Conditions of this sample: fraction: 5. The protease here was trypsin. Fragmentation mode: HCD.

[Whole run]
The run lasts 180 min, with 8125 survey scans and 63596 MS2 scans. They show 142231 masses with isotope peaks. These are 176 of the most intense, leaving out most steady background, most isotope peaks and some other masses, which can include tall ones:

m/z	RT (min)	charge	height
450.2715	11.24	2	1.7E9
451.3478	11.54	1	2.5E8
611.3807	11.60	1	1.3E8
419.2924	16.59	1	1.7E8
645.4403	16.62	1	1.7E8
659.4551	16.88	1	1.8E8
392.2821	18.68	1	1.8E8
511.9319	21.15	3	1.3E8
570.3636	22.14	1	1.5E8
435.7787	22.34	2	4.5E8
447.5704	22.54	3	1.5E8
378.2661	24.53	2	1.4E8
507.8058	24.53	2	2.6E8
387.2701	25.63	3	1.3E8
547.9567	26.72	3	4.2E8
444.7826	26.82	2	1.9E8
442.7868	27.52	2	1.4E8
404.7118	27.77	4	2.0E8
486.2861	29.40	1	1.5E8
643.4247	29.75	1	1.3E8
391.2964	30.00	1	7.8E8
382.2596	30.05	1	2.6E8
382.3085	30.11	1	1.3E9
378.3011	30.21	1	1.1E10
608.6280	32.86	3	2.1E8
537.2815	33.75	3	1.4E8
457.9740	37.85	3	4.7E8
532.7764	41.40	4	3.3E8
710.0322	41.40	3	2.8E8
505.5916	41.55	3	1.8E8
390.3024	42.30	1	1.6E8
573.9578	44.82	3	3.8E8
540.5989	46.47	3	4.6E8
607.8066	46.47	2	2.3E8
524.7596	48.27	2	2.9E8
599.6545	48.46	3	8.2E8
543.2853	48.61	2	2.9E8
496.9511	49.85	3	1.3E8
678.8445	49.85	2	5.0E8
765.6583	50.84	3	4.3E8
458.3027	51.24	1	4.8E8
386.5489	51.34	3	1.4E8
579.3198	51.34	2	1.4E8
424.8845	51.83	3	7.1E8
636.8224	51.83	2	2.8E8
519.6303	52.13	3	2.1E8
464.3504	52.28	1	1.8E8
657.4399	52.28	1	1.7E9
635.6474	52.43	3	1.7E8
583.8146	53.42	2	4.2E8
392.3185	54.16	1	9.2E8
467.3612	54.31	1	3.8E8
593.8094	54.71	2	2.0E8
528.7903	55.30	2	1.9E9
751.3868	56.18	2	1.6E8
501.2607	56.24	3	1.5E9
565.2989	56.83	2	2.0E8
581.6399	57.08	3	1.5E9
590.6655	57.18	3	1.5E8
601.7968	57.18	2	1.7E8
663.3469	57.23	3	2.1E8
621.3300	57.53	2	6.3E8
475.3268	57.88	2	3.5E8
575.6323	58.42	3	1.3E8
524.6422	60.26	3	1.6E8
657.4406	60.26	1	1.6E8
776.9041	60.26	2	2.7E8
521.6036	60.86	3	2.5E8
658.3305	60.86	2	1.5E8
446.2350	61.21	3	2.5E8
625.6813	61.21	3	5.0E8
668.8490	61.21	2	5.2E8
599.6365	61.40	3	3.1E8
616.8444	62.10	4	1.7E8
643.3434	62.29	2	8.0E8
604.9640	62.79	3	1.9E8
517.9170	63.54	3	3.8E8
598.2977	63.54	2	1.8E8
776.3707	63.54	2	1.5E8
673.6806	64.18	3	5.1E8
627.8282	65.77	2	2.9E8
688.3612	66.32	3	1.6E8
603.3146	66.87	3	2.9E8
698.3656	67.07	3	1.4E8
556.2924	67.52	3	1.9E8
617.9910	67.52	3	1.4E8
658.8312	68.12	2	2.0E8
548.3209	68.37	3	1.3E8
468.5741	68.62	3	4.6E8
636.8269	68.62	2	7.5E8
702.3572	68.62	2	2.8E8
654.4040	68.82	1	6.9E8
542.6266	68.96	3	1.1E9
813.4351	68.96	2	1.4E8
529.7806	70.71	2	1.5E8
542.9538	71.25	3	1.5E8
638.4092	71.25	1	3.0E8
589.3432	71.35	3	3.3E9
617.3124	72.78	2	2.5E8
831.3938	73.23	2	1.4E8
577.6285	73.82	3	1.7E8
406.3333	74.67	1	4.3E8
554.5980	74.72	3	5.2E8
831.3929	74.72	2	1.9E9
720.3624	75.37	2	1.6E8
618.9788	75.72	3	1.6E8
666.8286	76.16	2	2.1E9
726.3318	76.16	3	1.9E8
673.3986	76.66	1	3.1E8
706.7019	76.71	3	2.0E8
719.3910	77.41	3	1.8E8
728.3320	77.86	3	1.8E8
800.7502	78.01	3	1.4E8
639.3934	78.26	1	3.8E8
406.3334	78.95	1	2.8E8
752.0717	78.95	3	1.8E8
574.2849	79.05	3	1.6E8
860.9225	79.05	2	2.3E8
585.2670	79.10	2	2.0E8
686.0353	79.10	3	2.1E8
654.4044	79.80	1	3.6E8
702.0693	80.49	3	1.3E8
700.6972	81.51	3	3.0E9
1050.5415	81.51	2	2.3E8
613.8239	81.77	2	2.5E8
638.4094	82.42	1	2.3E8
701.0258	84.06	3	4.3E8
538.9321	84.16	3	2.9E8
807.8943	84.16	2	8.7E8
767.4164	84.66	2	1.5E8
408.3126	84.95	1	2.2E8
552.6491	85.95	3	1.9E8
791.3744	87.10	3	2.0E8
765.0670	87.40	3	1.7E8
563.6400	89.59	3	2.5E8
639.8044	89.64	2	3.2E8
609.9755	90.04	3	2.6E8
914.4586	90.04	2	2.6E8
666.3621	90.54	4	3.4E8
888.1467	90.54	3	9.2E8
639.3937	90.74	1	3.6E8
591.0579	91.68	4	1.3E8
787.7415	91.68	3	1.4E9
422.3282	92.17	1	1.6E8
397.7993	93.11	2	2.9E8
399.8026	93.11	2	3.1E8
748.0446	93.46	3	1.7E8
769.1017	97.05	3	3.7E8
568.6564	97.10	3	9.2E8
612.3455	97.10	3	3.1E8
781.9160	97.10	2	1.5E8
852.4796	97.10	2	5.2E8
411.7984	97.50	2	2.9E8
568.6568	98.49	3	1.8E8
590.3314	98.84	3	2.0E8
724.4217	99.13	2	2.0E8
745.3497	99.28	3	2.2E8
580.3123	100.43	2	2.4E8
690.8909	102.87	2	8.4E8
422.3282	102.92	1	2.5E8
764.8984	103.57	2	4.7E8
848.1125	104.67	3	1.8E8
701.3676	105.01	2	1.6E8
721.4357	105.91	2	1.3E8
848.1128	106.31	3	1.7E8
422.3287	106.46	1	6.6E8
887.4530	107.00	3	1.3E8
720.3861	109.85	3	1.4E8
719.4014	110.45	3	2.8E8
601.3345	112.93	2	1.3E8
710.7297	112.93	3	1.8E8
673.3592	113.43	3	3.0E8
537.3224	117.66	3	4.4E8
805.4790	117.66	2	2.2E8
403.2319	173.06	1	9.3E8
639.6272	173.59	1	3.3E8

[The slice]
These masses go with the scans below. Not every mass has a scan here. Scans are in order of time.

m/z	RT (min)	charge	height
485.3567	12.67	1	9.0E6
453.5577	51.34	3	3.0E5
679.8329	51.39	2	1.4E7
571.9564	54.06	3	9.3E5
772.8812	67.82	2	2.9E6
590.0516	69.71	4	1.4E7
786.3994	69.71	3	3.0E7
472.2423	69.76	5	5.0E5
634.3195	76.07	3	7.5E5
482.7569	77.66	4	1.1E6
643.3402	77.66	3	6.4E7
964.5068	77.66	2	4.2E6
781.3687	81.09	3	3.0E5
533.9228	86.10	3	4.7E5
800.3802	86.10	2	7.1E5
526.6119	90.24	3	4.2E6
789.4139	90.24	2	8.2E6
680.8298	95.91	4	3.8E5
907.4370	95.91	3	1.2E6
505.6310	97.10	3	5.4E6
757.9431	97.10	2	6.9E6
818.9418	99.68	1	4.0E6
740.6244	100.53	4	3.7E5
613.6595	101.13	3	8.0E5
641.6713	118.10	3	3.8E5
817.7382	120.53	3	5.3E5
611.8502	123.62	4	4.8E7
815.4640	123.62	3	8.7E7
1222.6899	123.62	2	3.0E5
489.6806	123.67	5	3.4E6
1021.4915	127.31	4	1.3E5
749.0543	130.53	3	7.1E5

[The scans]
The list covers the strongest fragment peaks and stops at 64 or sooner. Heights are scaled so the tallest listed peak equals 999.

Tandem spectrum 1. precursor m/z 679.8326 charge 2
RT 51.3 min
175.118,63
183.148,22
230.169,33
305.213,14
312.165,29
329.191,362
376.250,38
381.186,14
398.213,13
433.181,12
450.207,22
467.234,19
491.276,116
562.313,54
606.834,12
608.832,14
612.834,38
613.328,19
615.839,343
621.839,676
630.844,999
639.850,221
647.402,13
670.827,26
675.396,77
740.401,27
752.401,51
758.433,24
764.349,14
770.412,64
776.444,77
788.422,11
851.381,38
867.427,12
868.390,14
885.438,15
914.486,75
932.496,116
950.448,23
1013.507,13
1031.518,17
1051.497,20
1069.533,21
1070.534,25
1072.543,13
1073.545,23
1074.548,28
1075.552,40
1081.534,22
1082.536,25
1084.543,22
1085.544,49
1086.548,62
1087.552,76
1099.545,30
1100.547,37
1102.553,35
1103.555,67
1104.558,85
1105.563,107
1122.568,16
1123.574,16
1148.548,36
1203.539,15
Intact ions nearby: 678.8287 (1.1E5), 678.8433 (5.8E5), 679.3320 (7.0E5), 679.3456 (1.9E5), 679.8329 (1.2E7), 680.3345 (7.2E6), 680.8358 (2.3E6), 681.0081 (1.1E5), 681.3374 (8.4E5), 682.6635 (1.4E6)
Identified fragments:
- y1+ +R, 175.118
- y3+ +PG, 329.191
- y8+, 868.390
- b1+ +(tmtpro)-A, 376.250
- b2+ +D, 491.276
- b3+ +A, 562.313
- b4+ +L, 675.396
- b5+ +T, 776.444
- y3-NH3+, 312.165
- y4-H3PO4+, 398.213
- y8-H3PO4+, 770.412
- y9-H3PO4+, 885.438
- b5-H2O+, 758.433
- b7-H3PO4+, 932.496
- a4+, 647.402
- precursor-H3PO4++, 630.844
- precursor-H2O++, 670.827
- cleaved tag, 305.213
Leading candidate: (tmtpro)-ADALTSS(ph)PGR
Chance of being right: 0.98

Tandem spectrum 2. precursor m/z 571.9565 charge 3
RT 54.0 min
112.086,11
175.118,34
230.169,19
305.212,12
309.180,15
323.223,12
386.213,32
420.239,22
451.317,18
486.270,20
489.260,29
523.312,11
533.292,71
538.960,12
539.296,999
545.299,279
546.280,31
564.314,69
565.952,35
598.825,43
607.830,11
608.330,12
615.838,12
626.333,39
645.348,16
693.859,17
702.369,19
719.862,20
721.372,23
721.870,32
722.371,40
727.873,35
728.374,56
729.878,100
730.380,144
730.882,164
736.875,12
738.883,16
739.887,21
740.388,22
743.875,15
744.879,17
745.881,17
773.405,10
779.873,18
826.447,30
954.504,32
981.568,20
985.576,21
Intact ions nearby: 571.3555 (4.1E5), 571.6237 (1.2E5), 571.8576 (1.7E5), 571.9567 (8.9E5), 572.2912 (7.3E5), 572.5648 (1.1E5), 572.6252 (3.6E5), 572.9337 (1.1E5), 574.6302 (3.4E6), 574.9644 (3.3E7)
Identified fragments:
- y1+ +R, 175.118
- y3+ +PN, 386.213
- y9++, 486.270
- y11++ +GV, 564.314
- b1+ +(tmtpro)-D, 420.239
- y5-NH3+, 626.333
- y7-NH3+, 826.447
- y9-NH3+, 954.504
- y12-H3PO4++, 598.825
- b2-H3PO4+, 489.260
- b3-H3PO4+, 546.280
- b4-H3PO4+, 645.348
- b5-H3PO4+, 702.369
- b6-H3PO4+, 773.405
- b10-H3PO4++, 615.838
- precursor-H3PO4+++, 539.296
- precursor-H2O+++, 565.952
- Imm-R-NH3, 112.086
- cleaved tag, 305.212
Leading candidate: (tmtpro)-DS(ph)GVGASLTRPNR
Chance of being right: 0.99

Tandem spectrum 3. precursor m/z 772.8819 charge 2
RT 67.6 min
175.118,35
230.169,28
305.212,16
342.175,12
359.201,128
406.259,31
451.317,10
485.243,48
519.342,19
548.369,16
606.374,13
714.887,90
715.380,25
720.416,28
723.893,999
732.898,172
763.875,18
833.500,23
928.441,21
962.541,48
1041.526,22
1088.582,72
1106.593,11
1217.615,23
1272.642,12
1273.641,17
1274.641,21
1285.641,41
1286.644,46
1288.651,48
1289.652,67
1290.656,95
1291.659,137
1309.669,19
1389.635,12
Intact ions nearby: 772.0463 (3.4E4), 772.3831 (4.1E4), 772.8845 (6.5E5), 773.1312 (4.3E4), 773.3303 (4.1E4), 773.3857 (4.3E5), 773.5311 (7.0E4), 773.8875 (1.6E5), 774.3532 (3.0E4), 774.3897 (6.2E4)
Identified fragments:
- y1+ +R, 175.118
- y3+ +PS, 359.201
- b1+ +(tmtpro)-T, 406.259
- b2+ +I, 519.342
- b3+ +S, 606.374
- b4+ +N, 720.416
- b5+ +L, 833.500
- b6+ +E, 962.541
- y3-NH3+, 342.175
- y5-H3PO4+, 485.243
- y9-H3PO4+, 928.441
- y10-H3PO4+, 1041.526
- b8-H3PO4+, 1088.582
- precursor-H3PO4++, 723.893
- precursor-H2O++, 763.875
- cleaved tag, 305.212
Leading candidate: (tmtpro)-TISNLEGS(ph)PSR
Chance of being right: 0.98

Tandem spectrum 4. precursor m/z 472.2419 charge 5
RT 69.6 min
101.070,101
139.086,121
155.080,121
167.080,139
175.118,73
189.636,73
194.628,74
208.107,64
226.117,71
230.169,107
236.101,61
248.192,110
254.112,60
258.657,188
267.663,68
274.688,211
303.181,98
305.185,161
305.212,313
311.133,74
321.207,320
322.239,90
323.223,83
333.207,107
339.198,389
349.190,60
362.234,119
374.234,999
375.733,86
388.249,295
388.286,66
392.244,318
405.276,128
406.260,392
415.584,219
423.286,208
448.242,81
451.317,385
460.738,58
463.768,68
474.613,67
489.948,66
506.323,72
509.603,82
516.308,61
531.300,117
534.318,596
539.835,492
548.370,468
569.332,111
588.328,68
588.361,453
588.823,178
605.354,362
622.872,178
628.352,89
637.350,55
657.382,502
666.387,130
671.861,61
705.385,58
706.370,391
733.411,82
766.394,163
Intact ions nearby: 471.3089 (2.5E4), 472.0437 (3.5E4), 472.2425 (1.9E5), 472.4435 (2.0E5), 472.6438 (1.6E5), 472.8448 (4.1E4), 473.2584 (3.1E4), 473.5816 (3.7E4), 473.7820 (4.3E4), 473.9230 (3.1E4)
Identified fragments:
- y1+ +K(tmtpro), 451.317
- y2+ +P, 548.370
- y2++, 274.688
- y7++, 588.823
- y8++ +P, 637.350
- b1+ +(tmtpro)-T, 406.260
- b2+ +Q, 534.318
- b3+ +A, 605.354
- b5+ +AG, 733.411
- y7-H3PO4++, 539.835
- y8-H3PO4++, 588.361
- y9-H3PO4++, 671.861
- b2-H2O+, 516.308
- b3-NH3+, 588.328
- a2+, 506.323
- internal-AGP, 226.117
- Imm-Q, 101.070
- cleaved tag, 305.212
Leading candidate: (tmtpro)-TQAAGPSS(ph)PPRPPT(ph)PK(tmtpro)
Chance of being right: 0.95

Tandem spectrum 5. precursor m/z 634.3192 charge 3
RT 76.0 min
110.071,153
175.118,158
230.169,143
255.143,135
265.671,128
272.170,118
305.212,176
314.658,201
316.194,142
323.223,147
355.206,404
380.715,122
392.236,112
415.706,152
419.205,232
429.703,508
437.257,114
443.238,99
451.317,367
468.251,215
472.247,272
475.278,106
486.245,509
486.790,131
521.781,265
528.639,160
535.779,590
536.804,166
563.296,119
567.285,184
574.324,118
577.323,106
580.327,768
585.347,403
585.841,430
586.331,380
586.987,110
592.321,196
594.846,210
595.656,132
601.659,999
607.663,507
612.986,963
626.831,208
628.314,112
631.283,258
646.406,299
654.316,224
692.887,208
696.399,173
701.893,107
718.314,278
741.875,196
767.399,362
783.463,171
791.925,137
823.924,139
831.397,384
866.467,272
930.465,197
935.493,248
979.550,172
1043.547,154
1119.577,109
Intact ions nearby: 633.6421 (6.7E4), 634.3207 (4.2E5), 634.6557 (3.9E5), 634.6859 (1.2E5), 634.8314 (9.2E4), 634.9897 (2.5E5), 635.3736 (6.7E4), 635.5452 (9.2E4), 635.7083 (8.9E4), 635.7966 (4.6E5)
Identified fragments:
- y1+ +R, 175.118
- y2+ +P, 272.170
- y3+ +M(ox), 419.205
- y5+ +PD, 631.283
- y6+ +S, 718.314
- y7+ +L, 831.397
- y8+ +V, 930.465
- y9+ +L, 1043.547
- b2+ +(tmtpro)-RS(ph), 628.314
- b2++, 314.658
- b4++ +TE, 429.703
- b5++ +L, 486.245
- b6++ +V, 535.779
- b7++ +L, 592.321
- b10++ +SPD, 741.875
- y2-NH3+, 255.143
- y3-CH4SO+, 355.206
- y5-CH4SO+, 567.285
- y6-CH4SO+, 654.316
- y7-CH4SO+, 767.399
- y8-CH4SO+, 866.467
- y9-CH4SO+, 979.550
- b2-H3PO4++, 265.671
- b3-H3PO4++, 316.194
- b4-H3PO4++, 380.715
- b5-H3PO4++, 437.257
- b6-H3PO4++, 486.790
- b8-H2O++, 626.831
- b10-H3PO4++, 692.887
- precursor-H3PO4+++, 601.659
- precursor-CH4SO+++, 612.986
- cleaved tag, 305.212
Leading candidate: (tmtpro)-RS(ph)TELVLSPDM(ox)PR
Chance of being right: 0.98

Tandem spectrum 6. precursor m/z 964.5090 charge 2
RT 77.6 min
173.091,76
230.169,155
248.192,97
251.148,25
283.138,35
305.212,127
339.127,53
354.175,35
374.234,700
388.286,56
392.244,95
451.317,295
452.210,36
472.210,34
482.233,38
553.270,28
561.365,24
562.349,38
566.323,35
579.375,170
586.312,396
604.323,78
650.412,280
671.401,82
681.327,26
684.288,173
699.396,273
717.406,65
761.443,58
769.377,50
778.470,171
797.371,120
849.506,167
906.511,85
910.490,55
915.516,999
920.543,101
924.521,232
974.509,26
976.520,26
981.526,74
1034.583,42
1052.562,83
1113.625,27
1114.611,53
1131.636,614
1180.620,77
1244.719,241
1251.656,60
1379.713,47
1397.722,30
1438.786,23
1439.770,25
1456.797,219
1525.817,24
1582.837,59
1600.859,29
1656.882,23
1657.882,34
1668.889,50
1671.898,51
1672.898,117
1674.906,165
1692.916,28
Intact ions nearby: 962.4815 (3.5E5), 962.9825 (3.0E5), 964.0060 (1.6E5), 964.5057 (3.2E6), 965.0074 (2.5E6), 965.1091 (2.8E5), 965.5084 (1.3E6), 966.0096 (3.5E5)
Identified fragments:
- y1+ +K(tmtpro), 451.317
- y2+ +Q, 579.375
- y3+ +A, 650.412
- y4+ +Q, 778.470
- y5+ +A, 849.506
- y6+ +A, 920.543
- y7+ +N, 1034.583
- y8+ +P, 1131.636
- y8++, 566.323
- y9+ +L, 1244.719
- y11+ +PD, 1456.797
- b1+ +(tmtpro)-S(ph), 472.210
- b3+ +PD, 684.288
- b4+ +L, 797.371
- y2-H2O+, 561.365
- y2-NH3+, 562.349
- y4-NH3+, 761.443
- y8-NH3+, 1114.611
- y11-H2O+, 1438.786
- y11-NH3+, 1439.770
- b3-H3PO4+, 586.312
- b4-H3PO4+, 699.396
- b6-H3PO4+, 910.490
- b7-H3PO4+, 981.526
- b8-H3PO4+, 1052.562
- b9-H3PO4+, 1180.620
- b10-H3PO4+, 1251.656
- b11-H3PO4+, 1379.713
- a4+, 769.377
- precursor-H3PO4++, 915.516
- internal-PNA, 283.138
- internal-PNAA, 354.175
- internal-PNAAQ, 482.233
- internal-PNAAQA, 553.270
- cleaved tag, 305.212
Leading candidate: (tmtpro)-S(ph)PDLPNAAQAQK(tmtpro)
Chance of being right: 0.99

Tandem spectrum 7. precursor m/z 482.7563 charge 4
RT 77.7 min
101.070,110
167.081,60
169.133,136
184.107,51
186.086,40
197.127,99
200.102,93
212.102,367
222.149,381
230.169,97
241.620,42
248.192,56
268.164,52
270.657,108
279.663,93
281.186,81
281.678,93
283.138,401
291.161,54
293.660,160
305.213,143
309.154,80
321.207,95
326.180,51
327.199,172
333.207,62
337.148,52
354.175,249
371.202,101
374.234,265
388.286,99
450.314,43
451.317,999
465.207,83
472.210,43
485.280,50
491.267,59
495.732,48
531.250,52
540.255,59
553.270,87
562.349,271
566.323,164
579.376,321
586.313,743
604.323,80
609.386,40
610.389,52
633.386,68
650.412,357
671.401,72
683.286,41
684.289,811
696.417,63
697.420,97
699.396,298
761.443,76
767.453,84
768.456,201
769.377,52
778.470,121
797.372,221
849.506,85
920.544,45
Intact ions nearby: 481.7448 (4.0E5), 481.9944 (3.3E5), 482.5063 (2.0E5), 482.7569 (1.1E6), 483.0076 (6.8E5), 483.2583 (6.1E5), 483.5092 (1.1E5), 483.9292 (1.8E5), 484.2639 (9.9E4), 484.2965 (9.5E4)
The same neutral mass as scan 6, at another charge and at about the same time. Shared peaks include that scan's b4+, y1+, y2+, y3+, y4+, y5+, y6+ and y8++.
Identified fragments:
- y1+ +K(tmtpro), 451.317
- y2+ +Q, 579.376
- y3+ +A, 650.412
- y4+ +Q, 778.470
- y5+ +A, 849.506
- y6+ +A, 920.544
- y8++ +PN, 566.323
- b1+ +(tmtpro)-S(ph), 472.210
- b3+ +PD, 684.289
- b4+ +L, 797.372
- y2-NH3+, 562.349
- y2-NH3++, 281.678
- y3-NH3+, 633.386
- y4-NH3+, 761.443
- b3-H3PO4+, 586.313
- b4-H3PO4+, 699.396
- a4+, 769.377
- internal-PN-CO, 184.107
- internal-NA, 186.086
- internal-AQ, 200.102
- internal-PN, 212.102
- internal-PNA, 283.138
- internal-PNAA, 354.175
- internal-PNAAQA, 553.270
- Imm-Q, 101.070
- cleaved tag, 305.213
Leading candidate: (tmtpro)-S(ph)PDLPNAAQAQK(tmtpro)
Chance of being right: 0.99

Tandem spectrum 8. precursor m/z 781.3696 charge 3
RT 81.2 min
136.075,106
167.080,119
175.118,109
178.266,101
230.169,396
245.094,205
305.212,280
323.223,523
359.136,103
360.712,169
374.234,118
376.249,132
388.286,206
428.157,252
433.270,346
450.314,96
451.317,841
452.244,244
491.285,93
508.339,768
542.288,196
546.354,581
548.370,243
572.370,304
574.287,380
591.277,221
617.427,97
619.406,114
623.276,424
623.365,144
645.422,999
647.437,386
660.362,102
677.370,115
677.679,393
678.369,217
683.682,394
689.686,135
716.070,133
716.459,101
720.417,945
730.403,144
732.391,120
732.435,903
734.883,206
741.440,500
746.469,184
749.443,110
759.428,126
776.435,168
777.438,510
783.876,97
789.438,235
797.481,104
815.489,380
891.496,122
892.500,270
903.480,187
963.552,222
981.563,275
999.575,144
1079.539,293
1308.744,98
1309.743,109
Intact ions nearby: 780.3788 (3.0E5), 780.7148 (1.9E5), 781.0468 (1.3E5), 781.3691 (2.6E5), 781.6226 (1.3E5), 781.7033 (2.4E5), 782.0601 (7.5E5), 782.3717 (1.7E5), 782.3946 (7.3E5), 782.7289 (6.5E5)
Identified fragments:
- y1+ +K(tmtpro), 451.317
- y2+ +G, 508.339
- y3+ +D, 623.365
- y4+ +P, 720.417
- y4++, 360.712
- y8++, 623.276
- b1+ +(tmtpro)-Q, 433.270
- b2+ +L, 546.354
- b3+ +V, 645.422
- b4+ +T, 746.469
- y5-H3PO4+, 789.438
- y6-H3PO4+, 903.480
- y6-H3PO4++, 452.244
- y8-H3PO4++, 574.287
- y8-CH4SO++, 591.277
- b5-H3PO4+, 815.489
- b7-H3PO4+, 999.575
- b7-H2O+, 1079.539
- a3+, 617.427
- internal-PM(ox), 245.094
- internal-PM(ox)N, 359.136
- cleaved tag, 305.212
Leading candidate: (tmtpro)-QLVTS(ph)PSPM(ox)NS(ph)PDGK(tmtpro)
Chance of being right: 0.95

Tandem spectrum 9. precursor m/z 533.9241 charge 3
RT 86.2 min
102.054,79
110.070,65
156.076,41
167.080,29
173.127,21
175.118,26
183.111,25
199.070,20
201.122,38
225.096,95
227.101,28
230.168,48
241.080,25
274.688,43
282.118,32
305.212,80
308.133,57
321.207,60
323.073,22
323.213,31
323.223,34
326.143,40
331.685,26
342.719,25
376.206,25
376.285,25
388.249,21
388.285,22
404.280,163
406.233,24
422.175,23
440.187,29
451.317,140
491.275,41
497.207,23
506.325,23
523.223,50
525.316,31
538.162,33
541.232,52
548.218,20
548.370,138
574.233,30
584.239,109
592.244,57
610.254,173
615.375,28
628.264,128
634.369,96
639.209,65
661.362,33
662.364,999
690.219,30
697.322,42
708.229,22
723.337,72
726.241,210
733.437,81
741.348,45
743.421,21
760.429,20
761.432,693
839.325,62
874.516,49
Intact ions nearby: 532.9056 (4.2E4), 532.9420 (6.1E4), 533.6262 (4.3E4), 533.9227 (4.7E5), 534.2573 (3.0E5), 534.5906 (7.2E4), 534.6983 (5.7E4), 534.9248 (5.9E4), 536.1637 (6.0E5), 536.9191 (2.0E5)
Identified fragments:
- y1+ +H, 156.076
- y2+ +S(ph), 323.073
- y4+ +NT, 538.162
- y5+ +T, 639.209
- y6+ +S, 726.241
- y7+ +L, 839.325
- b1+ +(tmtpro)-V, 404.280
- b3+ +EE, 662.364
- b4+ +V, 761.432
- b5+ +L, 874.516
- y2-H3PO4+, 225.096
- y3-H3PO4+, 326.143
- y4-H3PO4+, 440.187
- y5-H3PO4+, 541.232
- y6-H3PO4+, 628.264
- y6-H2O+, 708.229
- y7-H3PO4+, 741.348
- b4-H2O+, 743.421
- a1+, 376.285
- a3+, 634.369
- a4+, 733.437
- internal-LS-CO, 173.127
- internal-LS-H2O, 183.111
- internal-LS, 201.122
- Imm-E, 102.054
- Imm-H, 110.070
- cleaved tag, 305.212
Leading candidate: (tmtpro)-VEEVLSTNTS(ph)H
Chance of being right: 0.98

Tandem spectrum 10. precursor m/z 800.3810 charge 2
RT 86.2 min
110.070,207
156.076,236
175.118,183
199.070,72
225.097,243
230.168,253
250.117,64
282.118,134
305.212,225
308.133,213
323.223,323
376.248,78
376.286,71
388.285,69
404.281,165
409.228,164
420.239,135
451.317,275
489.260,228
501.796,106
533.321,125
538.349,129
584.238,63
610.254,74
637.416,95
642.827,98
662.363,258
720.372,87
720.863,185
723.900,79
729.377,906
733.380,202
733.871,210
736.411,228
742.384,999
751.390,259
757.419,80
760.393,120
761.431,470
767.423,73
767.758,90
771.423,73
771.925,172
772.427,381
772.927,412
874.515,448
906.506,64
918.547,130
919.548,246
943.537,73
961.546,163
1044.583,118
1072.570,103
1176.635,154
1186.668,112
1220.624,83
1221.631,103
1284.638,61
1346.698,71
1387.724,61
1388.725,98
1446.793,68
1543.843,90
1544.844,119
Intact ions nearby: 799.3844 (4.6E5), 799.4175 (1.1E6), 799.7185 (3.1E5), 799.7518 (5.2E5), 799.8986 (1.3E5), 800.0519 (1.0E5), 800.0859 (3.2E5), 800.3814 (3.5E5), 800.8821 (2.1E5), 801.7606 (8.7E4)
The same neutral mass as scan 9, in a different charge state and at about the same time. Shared peaks include scan 9's b1+, b3+, b4+, b5+ and y1+.
Identified fragments:
- y1+ +H, 156.076
- b1+ +(tmtpro)-V, 404.281
- b2+ +E, 533.321
- b3+ +E, 662.363
- b4+ +V, 761.431
- b5+ +L, 874.515
- b6+ +S, 961.546
- b8+ +TN, 1176.635
- y2-H3PO4+, 225.097
- b6-H2O+, 943.537
- b7-H2O+, 1044.583
- b10-H3PO4+, 1346.698
- a1+, 376.286
- precursor-H3PO4++, 751.390
- Imm-H, 110.070
- cleaved tag, 305.212
Leading candidate: (tmtpro)-VEEVLSTNTS(ph)H
Chance of being right: 0.95

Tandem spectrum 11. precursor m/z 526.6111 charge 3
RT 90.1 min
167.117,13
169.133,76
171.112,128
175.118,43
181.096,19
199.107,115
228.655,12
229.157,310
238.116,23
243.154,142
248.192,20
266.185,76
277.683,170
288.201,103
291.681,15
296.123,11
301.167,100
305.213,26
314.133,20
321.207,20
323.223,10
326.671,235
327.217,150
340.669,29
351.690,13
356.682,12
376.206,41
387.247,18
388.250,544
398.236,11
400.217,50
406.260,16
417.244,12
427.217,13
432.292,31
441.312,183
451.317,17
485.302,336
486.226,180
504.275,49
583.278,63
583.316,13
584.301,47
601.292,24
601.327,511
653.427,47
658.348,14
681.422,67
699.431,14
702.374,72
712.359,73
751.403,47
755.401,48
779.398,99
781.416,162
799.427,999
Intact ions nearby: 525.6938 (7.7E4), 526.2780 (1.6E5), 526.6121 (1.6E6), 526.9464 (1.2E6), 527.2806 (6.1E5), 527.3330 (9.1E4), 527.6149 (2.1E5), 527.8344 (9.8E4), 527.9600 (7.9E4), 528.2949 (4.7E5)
Identified fragments:
- y1+ +R, 175.118
- y2+ +I, 288.201
- y3+ +E, 417.244
- y4+ +S, 504.275
- y5+ +P, 601.327
- y5++, 301.167
- y6+ +T, 702.374
- y6++, 351.690
- y7+ +P, 799.427
- y7++, 400.217
- b1+ +(tmtpro)-T(ph), 486.226
- b2+ +P, 583.278
- b4+ +PV, 779.398
- y5-H2O+, 583.316
- y5-NH3+, 584.301
- y7-H2O+, 781.416
- b2-H3PO4+, 485.302
- b4-H3PO4+, 681.422
- a4+, 751.403
- internal-PT-CO, 171.112
- internal-PT-H2O, 181.096
- internal-PT, 199.107
- internal-PSE-H2O, 296.123
- internal-PSE, 314.133
- internal-PSEI, 427.217
- cleaved tag, 305.213
Leading candidate: (tmtpro)-T(ph)PPVPTPSEIR
Chance of being right: 0.99

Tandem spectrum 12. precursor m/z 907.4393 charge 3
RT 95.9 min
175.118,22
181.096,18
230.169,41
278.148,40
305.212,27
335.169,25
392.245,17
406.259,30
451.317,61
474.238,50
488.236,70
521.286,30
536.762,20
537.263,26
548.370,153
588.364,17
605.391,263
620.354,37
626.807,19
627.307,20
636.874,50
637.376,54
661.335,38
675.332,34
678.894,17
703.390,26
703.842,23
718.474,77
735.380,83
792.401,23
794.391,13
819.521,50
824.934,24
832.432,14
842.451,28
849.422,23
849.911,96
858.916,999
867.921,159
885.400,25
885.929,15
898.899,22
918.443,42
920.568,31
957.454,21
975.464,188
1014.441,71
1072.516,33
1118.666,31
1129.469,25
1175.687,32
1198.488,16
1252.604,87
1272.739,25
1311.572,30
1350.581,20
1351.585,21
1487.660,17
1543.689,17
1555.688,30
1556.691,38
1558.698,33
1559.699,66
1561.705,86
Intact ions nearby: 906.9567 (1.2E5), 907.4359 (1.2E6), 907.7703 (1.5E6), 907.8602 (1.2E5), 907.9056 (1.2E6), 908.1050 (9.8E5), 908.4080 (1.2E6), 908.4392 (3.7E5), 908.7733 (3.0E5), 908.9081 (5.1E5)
Identified fragments:
- y1+ +K(tmtpro), 451.317
- y2+ +P, 548.370
- y3+ +G, 605.391
- y4+ +L, 718.474
- y5+ +T, 819.521
- y6+ +T, 920.568
- y8+ +PT, 1118.666
- y9+ +G, 1175.687
- y10+ +P, 1272.739
- y10++, 636.874
- b1+ +(tmtpro)-S, 392.245
- b2+ +E, 521.286
- b3+ +V, 620.354
- b4+ +D, 735.380
- b5+ +G, 792.401
- b6+ +G, 849.422
- y3-NH3+, 588.364
- b7-H3PO4+, 918.443
- b8-H3PO4+, 975.464
- b9-H3PO4+, 1072.516
- b11-H3PO4+, 1350.581
- cleaved tag, 305.212
- y10++ isotope, 637.376
- b11-H3PO4+ isotope, 1351.585
Leading candidate: (tmtpro)-SEVDGGS(ph)GPPT(ph)PGPTTTLGPK(tmtpro)
Chance of being right: 0.99

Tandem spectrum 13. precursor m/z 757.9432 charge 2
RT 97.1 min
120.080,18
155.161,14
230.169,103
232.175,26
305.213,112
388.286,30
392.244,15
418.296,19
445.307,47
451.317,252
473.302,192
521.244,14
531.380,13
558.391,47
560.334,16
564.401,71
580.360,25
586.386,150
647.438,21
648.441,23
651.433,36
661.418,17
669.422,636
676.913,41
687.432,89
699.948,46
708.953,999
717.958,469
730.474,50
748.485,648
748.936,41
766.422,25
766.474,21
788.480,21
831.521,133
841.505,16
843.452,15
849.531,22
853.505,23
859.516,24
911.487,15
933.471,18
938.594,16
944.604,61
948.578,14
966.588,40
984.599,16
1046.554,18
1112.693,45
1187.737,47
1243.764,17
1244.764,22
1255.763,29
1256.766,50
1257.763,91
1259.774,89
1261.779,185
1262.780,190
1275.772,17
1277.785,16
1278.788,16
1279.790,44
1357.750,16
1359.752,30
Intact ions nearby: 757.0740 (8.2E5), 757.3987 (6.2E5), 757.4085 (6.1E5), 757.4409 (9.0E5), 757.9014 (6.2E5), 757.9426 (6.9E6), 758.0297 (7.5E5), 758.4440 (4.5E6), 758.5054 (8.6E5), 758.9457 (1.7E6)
Identified fragments:
- y1+ +K(tmtpro), 451.317
- y2+ +I, 564.401
- y3+ +S, 651.433
- y4+ +P, 748.485
- b2+ +(tmtpro)-PA, 473.302
- b3+ +L, 586.386
- y4-H2O+, 730.474
- y5-H3PO4+, 831.521
- y5-H2O+, 911.487
- y6-H3PO4+, 944.604
- b4-H3PO4+, 669.422
- b5-H3PO4+, 766.474
- b6-H3PO4+, 853.505
- b6-H2O+, 933.471
- b7-H3PO4+, 966.588
- b7-H2O+, 1046.554
- a2+, 445.307
- a3+, 558.391
- precursor-H3PO4++, 708.953
- precursor-H2O++, 748.936
- cleaved tag, 305.213
Leading candidate: (tmtpro)-PALT(ph)PSIK(tmtpro)
Chance of being right: 0.99

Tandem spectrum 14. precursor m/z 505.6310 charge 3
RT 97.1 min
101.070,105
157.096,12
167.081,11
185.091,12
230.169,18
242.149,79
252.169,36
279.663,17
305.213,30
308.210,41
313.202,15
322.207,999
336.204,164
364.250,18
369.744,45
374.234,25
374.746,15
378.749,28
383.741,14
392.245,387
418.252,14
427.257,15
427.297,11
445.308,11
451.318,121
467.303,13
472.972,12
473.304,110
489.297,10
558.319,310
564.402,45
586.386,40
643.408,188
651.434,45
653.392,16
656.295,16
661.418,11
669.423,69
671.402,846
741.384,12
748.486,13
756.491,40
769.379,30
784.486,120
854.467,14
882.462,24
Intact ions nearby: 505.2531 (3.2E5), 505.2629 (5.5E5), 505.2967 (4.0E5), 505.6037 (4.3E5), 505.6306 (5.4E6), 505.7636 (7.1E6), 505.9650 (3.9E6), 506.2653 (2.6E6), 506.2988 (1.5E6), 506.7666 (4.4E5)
The same neutral mass as scan 13, at another charge and at about the same time. The peaks in common include that scan's b2+, b3+, y1+, y2+, y3+ and y4+.
Identified fragments:
- y1+ +K(tmtpro), 451.318
- y2+ +I, 564.402
- y3+ +S, 651.434
- y4+ +P, 748.486
- y4++, 374.746
- b2+ +(tmtpro)-PA, 473.304
- b3+ +L, 586.386
- b4-H3PO4+, 669.423
- a2+, 445.308
- precursor-H3PO4+++, 472.972
- cleaved tag, 305.213
Leading candidate: (tmtpro)-PALT(ph)PSIK(tmtpro)
Chance of being right: 0.90

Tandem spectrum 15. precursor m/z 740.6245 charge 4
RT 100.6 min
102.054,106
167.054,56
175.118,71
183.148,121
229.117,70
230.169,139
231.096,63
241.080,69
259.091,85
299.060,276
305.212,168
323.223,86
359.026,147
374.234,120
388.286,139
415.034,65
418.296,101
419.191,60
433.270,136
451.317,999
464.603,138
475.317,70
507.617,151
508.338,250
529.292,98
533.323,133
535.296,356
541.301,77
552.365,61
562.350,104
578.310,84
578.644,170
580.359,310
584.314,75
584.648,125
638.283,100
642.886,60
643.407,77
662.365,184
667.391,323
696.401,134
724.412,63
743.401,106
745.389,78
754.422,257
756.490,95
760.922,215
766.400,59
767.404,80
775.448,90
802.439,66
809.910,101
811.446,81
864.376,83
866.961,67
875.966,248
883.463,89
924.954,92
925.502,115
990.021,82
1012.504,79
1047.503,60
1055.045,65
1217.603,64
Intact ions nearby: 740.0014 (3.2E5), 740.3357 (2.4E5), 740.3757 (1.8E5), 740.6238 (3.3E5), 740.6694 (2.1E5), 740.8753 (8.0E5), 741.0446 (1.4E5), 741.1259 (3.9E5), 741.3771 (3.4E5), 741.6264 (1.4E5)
Identified fragments:
- y1+ +K(tmtpro), 451.317
- y2+ +E, 580.359
- y3+ +S, 667.391
- y4+ +S, 754.422
- y5+ +E, 883.463
- y6+ +E, 1012.504
- b1+ +(tmtpro)-I, 418.296
- b2+ +D, 533.323
- b3+ +E, 662.365
- b4+ +I, 775.448
- b7++ +S(ph)DK(tmtpro), 745.389
- b8++ +E, 809.910
- b10++ +TE, 924.954
- y2-H2O+, 562.350
- b7-H3PO4++, 696.401
- b8-H3PO4++, 760.922
- b9-H3PO4++, 811.446
- b10-H3PO4++, 875.966
- b11-H3PO4++, 925.502
- b12-H3PO4++, 990.021
- internal-EV, 229.117
- internal-ET, 231.096
- internal-EE-H2O, 241.080
- internal-EE, 259.091
- Imm-E, 102.054
- cleaved tag, 305.212
Leading candidate: (tmtpro)-IDEIS(ph)DK(tmtpro)ETEVEESSEK(tmtpro)
Chance of being right: 0.95

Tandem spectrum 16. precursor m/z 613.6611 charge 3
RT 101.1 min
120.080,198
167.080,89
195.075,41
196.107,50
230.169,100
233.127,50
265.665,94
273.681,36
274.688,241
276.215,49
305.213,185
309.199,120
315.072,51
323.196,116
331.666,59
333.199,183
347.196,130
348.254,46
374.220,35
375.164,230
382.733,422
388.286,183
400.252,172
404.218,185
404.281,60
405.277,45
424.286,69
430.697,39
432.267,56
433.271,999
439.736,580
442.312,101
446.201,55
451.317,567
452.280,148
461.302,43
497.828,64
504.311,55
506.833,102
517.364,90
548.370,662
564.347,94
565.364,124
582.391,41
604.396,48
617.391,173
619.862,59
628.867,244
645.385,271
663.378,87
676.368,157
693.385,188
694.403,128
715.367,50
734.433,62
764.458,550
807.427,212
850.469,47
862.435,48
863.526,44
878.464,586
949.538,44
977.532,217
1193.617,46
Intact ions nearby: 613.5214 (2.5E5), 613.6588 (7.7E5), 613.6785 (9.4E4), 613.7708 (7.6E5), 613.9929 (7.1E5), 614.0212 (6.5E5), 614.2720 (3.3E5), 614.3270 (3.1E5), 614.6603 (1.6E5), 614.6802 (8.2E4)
Identified fragments:
- y1+ +K(tmtpro), 451.317
- y2+ +P, 548.370
- y2++, 274.688
- y3+ +S(ph), 715.367
- y4+ +F, 862.435
- b1+ +(tmtpro)-Q, 433.271
- b3+ +PY, 693.385
- b4+ +N, 807.427
- b5+ +A, 878.464
- b6+ +V, 977.532
- y3-H3PO4+, 617.391
- y3-H3PO4++, 309.199
- y4-H3PO4+, 764.458
- y4-H3PO4++, 382.733
- y5-H3PO4+, 863.526
- y5-H3PO4++, 432.267
- b8-H3PO4+, 1193.617
- a1+, 405.277
- a5+, 850.469
- a6+, 949.538
- internal-FS(ph), 315.072
- internal-PYN, 375.164
- internal-PYNA, 446.201
- Imm-F, 120.080
- cleaved tag, 305.213
Leading candidate: (tmtpro)-QPYNAVFS(ph)PK(tmtpro)
Chance of being right: 0.99

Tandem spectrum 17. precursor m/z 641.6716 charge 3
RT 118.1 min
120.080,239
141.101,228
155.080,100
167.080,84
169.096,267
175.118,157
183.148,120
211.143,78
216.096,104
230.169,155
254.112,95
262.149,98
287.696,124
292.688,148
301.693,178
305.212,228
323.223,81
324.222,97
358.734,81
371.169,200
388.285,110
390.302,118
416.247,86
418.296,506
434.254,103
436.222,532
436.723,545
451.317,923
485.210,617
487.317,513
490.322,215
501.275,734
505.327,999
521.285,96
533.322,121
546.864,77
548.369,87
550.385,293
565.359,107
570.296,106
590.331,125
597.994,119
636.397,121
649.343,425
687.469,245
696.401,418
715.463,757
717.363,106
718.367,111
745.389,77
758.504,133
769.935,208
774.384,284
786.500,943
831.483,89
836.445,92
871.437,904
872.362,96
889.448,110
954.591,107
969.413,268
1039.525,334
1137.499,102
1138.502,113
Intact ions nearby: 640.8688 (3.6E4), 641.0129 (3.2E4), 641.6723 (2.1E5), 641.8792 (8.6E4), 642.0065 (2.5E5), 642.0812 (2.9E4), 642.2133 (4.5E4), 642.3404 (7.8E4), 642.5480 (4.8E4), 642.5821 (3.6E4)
Identified fragments:
- y1+ +R, 175.118
- y5+, 501.275
- y8+ +GFS(ph), 872.362
- y9+ +P, 969.413
- y9++, 485.210
- y11+ +PA, 1137.499
- b1+ +(tmtpro)-L, 418.296
- b2+ +S, 505.327
- b4+ +PI, 715.463
- b5+ +A, 786.500
- b7+ +PA, 954.591
- y6-H3PO4+, 570.296
- y7-H3PO4+, 717.363
- y8-H3PO4+, 774.384
- y9-H3PO4+, 871.437
- y9-H3PO4++, 436.222
- y11-H3PO4+, 1039.525
- b2-H2O+, 487.317
- a1+, 390.302
- a4+, 687.469
- a5+, 758.504
- internal-AP-CO, 141.101
- internal-PG, 155.080
- internal-AP, 169.096
- internal-PI-CO, 183.148
- internal-PI, 211.143
- Imm-F, 120.080
- cleaved tag, 305.212
- y9-H3PO4++ isotope, 436.723
- y11+ isotope, 1138.502
Leading candidate: (tmtpro)-LSPIAPAPGFS(ph)PSAAR
Chance of being right: 0.98

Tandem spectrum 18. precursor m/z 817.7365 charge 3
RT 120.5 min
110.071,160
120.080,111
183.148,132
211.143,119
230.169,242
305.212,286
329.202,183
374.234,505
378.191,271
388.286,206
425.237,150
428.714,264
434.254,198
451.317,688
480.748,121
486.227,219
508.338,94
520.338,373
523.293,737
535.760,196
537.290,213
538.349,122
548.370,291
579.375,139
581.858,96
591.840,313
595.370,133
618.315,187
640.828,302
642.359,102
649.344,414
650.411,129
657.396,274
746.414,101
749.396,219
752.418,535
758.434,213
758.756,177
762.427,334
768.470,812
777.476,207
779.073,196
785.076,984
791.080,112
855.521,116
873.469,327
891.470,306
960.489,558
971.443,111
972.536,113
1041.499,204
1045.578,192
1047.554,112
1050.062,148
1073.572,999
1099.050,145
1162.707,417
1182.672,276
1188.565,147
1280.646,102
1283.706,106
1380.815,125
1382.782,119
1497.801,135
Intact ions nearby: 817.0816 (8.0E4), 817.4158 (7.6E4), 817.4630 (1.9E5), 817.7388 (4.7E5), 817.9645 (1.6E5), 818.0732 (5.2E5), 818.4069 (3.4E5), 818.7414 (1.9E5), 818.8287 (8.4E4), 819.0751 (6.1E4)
Identified fragments:
- y1+ +K(tmtpro), 451.317
- y2+ +S(ph), 618.315
- y3++ +H, 378.191
- y4++ +T, 428.714
- y5+ +D, 971.443
- y5++, 486.227
- y6++ +V, 535.760
- y8+ +PL, 1280.646
- y8++, 640.828
- b1+ +(tmtpro)-E, 434.254
- b3+ +TN, 649.344
- b4+ +L, 762.427
- b5+ +E, 891.470
- y2-H3PO4+, 520.338
- y3-H3PO4+, 657.396
- y3-H3PO4++, 329.202
- y6-H3PO4+, 972.536
- y8-H3PO4+, 1182.672
- y8-H3PO4++, 591.840
- b6-H3PO4+, 960.489
- b7-H3PO4+, 1073.572
- b9-H3PO4+, 1283.706
- b10-H3PO4+, 1382.782
- b11-H3PO4+, 1497.801
- precursor-H3PO4+++, 785.076
- internal-LP-CO, 183.148
- internal-LP, 211.143
- internal-PLVD, 425.237
- Imm-H, 110.071
- cleaved tag, 305.212
Leading candidate: (tmtpro)-ETNLES(ph)LPLVDTHS(ph)K(tmtpro)
Chance of being right: 0.99

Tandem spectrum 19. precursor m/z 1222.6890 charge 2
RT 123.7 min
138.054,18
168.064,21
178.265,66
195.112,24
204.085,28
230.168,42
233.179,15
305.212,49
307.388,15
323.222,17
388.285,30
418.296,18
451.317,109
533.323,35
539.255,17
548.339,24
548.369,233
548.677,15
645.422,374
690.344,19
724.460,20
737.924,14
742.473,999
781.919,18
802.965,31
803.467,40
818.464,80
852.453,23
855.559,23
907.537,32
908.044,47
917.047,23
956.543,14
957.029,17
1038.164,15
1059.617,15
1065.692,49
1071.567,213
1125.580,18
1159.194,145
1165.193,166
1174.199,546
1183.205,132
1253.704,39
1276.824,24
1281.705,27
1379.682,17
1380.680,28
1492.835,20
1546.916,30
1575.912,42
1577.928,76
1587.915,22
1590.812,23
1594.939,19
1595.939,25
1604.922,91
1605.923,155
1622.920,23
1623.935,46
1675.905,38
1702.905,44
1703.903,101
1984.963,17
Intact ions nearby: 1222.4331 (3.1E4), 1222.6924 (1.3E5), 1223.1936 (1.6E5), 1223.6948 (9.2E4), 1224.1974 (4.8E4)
Identified fragments:
- y1+ +K(tmtpro), 451.317
- y2+ +P, 548.369
- y3+ +P, 645.422
- y4+ +P, 742.473
- y5+ +L, 855.559
- y7+ +PL, 1065.692
- b1+ +(tmtpro)-L, 418.296
- b2+ +D, 533.323
- b4+ +ER, 818.464
- b9+, 1379.682
- b9++, 690.344
- b12+ +PLL, 1702.905
- y4-H2O+, 724.460
- y14-H3PO4++, 907.537
- b7-H3PO4+, 1071.567
- b9-H3PO4+, 1281.705
- b12-H3PO4+, 1604.922
- b12-H3PO4++, 802.965
- internal-PP, 195.112
- cleaved tag, 305.212
- b12-H3PO4++ isotope, 803.467
- y14-H3PO4++ isotope, 908.044
- b9+ isotope, 1380.680
- b12-H3PO4+ isotope, 1605.923
Leading candidate: (tmtpro)-LDERPSS(ph)PIPLLPPPK(tmtpro)
Chance of being right: 0.80
Runners-up: (tmtpro)-LDERPS(ph)SPIPLLPPPK(tmtpro) - 0.15
The peaks do not settle the modification site.

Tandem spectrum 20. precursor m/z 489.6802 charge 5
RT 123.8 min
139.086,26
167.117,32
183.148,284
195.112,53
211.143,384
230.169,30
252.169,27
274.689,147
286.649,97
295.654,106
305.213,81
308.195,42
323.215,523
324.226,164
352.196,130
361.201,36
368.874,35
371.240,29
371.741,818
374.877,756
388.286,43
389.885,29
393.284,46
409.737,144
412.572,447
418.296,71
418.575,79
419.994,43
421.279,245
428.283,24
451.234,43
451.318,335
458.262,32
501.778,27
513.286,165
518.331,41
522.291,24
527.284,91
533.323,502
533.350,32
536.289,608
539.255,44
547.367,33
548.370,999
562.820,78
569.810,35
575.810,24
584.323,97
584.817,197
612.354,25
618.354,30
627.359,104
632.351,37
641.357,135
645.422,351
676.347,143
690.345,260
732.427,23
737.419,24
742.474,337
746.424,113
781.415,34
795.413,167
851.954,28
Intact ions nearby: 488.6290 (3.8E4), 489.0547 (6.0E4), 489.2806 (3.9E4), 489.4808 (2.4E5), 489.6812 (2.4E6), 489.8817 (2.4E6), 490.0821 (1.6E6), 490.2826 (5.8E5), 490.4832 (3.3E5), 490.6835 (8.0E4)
Identified fragments:
- y1+ +K(tmtpro), 451.318
- y2+ +P, 548.370
- y2++, 274.689
- y3+ +P, 645.422
- y3++, 323.215
- y4+ +P, 742.474
- y4++, 371.741
- y5++ +L, 428.283
- y7++ +PL, 533.350
- b1+ +(tmtpro)-L, 418.296
- b2+ +D, 533.323
- b4++ +ER, 409.737
- b5++ +P, 458.262
- b6++ +S, 501.778
- b9++ +S(ph)PI, 690.345
- b11++ +PL, 795.413
- b12++ +L, 851.954
- b7-H3PO4++, 536.289
- b8-H3PO4++, 584.817
- b9-H3PO4++, 641.357
- b11-H3PO4++, 746.424
- internal-PP-CO, 167.117
- internal-PI-CO, 183.148
- internal-PP, 195.112
- internal-PI, 211.143
- internal-PIP, 308.195
- internal-IPL, 324.226
- internal-PIPL, 421.279
- internal-PLLPP, 518.331
- cleaved tag, 305.213
Leading candidate: (tmtpro)-LDERPSS(ph)PIPLLPPPK(tmtpro)
Chance of being right: 0.95

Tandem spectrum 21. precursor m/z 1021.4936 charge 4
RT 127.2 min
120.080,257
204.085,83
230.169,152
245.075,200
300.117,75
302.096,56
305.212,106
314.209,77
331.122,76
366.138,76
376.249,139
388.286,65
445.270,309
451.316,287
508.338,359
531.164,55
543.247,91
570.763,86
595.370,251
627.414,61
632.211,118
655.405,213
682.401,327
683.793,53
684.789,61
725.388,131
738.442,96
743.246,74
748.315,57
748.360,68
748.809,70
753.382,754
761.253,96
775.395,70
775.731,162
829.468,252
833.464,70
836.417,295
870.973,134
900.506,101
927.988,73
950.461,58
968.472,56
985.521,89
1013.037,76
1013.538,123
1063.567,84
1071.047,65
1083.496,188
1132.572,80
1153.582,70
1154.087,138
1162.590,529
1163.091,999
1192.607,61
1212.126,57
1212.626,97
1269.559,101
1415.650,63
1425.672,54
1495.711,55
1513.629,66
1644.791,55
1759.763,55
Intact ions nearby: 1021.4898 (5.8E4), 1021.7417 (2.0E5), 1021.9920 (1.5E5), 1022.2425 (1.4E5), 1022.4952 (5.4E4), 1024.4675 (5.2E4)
Identified fragments:
- y1+ +K(tmtpro), 451.316
- y2+ +G, 508.338
- y3+ +S, 595.370
- y4+ +S, 682.401
- y5+ +F, 829.468
- y6+ +A, 900.506
- y7+ +Y, 1063.567
- y8+ +E, 1192.607
- y11++ +DK(tmtpro)D, 927.988
- y13++ +GL, 1013.037
- y16++ +PSD, 1162.590
- y16+++, 775.395
- y17++ +V, 1212.126
- b1+ +(tmtpro)-A, 376.249
- b2+ +S(ph), 543.247
- b4+ +PI, 753.382
- b6+ +TN, 968.472
- b7+ +D, 1083.496
- b9+ +GE, 1269.559
- b11+ +DE, 1513.629
- b13+ +FV, 1759.763
- y16-H2O++, 1153.582
- y16-NH3++, 1154.087
- b2-H3PO4+, 445.270
- b4-H3PO4+, 655.405
- b5-H2O+, 836.417
- b6-H2O+, 950.461
- b7-H3PO4+, 985.521
- b11-H3PO4+, 1415.650
- a4+, 725.388
- internal-ED, 245.075
- internal-PSD, 300.117
- internal-DGE, 302.096
- internal-TND, 331.122
- Imm-F, 120.080
- cleaved tag, 305.212
- y16+++ isotope, 775.731
- y13++ isotope, 1013.538
- y16++ isotope, 1163.091
- y17++ isotope, 1212.626
Leading candidate: (tmtpro)-AS(ph)PITNDGEDEFVPSDGLDK(tmtpro)DEYAFSSGK(tmtpro)
Chance of being right: 0.99

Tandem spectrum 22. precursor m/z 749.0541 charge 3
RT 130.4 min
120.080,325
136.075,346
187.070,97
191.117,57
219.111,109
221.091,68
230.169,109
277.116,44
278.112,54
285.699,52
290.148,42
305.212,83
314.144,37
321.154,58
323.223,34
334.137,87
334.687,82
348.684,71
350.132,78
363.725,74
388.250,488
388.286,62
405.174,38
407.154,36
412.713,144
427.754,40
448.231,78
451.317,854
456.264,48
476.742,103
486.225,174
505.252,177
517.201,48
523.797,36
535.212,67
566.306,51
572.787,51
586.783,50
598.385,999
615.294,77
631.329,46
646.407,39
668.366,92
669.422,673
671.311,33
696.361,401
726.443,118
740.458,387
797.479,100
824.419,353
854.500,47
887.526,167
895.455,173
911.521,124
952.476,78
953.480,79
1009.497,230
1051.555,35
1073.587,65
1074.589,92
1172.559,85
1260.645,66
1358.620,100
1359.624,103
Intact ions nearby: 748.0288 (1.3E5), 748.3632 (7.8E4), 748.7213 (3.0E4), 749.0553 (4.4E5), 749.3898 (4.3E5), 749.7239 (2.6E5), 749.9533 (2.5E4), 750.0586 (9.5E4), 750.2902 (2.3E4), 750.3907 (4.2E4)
Identified fragments:
- y1+ +K(tmtpro), 451.317
- y2+ +F, 598.385
- y3+ +A, 669.422
- y4+ +A, 740.458
- y5+ +F, 887.526
- y7+ +GE, 1073.587
- b1+ +(tmtpro)-T(ph), 486.225
- b3+ +PI, 696.361
- b4+ +Q, 824.419
- b5+ +A, 895.455
- b6+ +G, 952.476
- b7+ +G, 1009.497
- b8+ +Y, 1172.559
- b10+ +GE, 1358.620
- b4-H3PO4+, 726.443
- b5-H3PO4+, 797.479
- b6-H3PO4+, 854.500
- b7-H3PO4+, 911.521
- b8-H3PO4+, 1074.589
- b10-H3PO4+, 1260.645
- a3+, 668.366
- internal-GE, 187.070
- internal-FA-CO, 191.117
- internal-FA, 219.111
- internal-GY, 221.091
- internal-EF, 277.116
- internal-GGY, 278.112
- internal-FAA, 290.148
- internal-QAGG, 314.144
- internal-GEF, 334.137
- internal-YGE, 350.132
- internal-GEFA, 405.174
- internal-GYGE, 407.154
- Imm-F, 120.080
- Imm-Y, 136.075
- cleaved tag, 305.212
- b6+ isotope, 953.480
- b10+ isotope, 1359.624
Leading candidate: (tmtpro)-T(ph)PIQAGGYGEFAAFK(tmtpro)
Chance of being right: 0.99

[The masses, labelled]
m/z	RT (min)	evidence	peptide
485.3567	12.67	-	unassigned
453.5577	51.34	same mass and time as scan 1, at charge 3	(tmtpro)-ADALTSS(ph)PGR
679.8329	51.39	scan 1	(tmtpro)-ADALTSS(ph)PGR
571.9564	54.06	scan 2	(tmtpro)-DS(ph)GVGASLTRPNR
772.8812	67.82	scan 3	(tmtpro)-TISNLEGS(ph)PSR
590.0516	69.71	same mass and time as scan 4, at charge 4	(tmtpro)-TQAAGPSS(ph)PPRPPT(ph)PK(tmtpro)
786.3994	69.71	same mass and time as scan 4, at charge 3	(tmtpro)-TQAAGPSS(ph)PPRPPT(ph)PK(tmtpro)
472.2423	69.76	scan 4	(tmtpro)-TQAAGPSS(ph)PPRPPT(ph)PK(tmtpro)
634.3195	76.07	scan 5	(tmtpro)-RS(ph)TELVLSPDM(ox)PR
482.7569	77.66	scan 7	(tmtpro)-S(ph)PDLPNAAQAQK(tmtpro)
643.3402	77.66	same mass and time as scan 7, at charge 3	(tmtpro)-S(ph)PDLPNAAQAQK(tmtpro)
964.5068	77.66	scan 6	(tmtpro)-S(ph)PDLPNAAQAQK(tmtpro)
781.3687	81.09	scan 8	(tmtpro)-QLVTS(ph)PSPM(ox)NS(ph)PDGK(tmtpro)
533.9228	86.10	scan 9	(tmtpro)-VEEVLSTNTS(ph)H
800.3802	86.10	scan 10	(tmtpro)-VEEVLSTNTS(ph)H
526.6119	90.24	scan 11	(tmtpro)-T(ph)PPVPTPSEIR
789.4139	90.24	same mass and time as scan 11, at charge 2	(tmtpro)-T(ph)PPVPTPSEIR
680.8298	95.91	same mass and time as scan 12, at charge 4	(tmtpro)-SEVDGGS(ph)GPPT(ph)PGPTTTLGPK(tmtpro)
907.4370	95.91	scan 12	(tmtpro)-SEVDGGS(ph)GPPT(ph)PGPTTTLGPK(tmtpro)
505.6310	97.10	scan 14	(tmtpro)-PALT(ph)PSIK(tmtpro)
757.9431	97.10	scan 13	(tmtpro)-PALT(ph)PSIK(tmtpro)
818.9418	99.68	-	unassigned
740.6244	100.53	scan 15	(tmtpro)-IDEIS(ph)DK(tmtpro)ETEVEESSEK(tmtpro)
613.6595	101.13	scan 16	(tmtpro)-QPYNAVFS(ph)PK(tmtpro)
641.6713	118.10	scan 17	(tmtpro)-LSPIAPAPGFS(ph)PSAAR
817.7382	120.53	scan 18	(tmtpro)-ETNLES(ph)LPLVDTHS(ph)K(tmtpro)
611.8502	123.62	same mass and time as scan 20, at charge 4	(tmtpro)-LDERPSS(ph)PIPLLPPPK(tmtpro)
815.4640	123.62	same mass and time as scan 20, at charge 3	(tmtpro)-LDERPSS(ph)PIPLLPPPK(tmtpro)
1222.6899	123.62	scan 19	(tmtpro)-LDERPSS(ph)PIPLLPPPK(tmtpro) (site uncertain)
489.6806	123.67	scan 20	(tmtpro)-LDERPSS(ph)PIPLLPPPK(tmtpro)
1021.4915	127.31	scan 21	(tmtpro)-AS(ph)PITNDGEDEFVPSDGLDK(tmtpro)DEYAFSSGK(tmtpro)
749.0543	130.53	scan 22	(tmtpro)-T(ph)PIQAGGYGEFAAFK(tmtpro)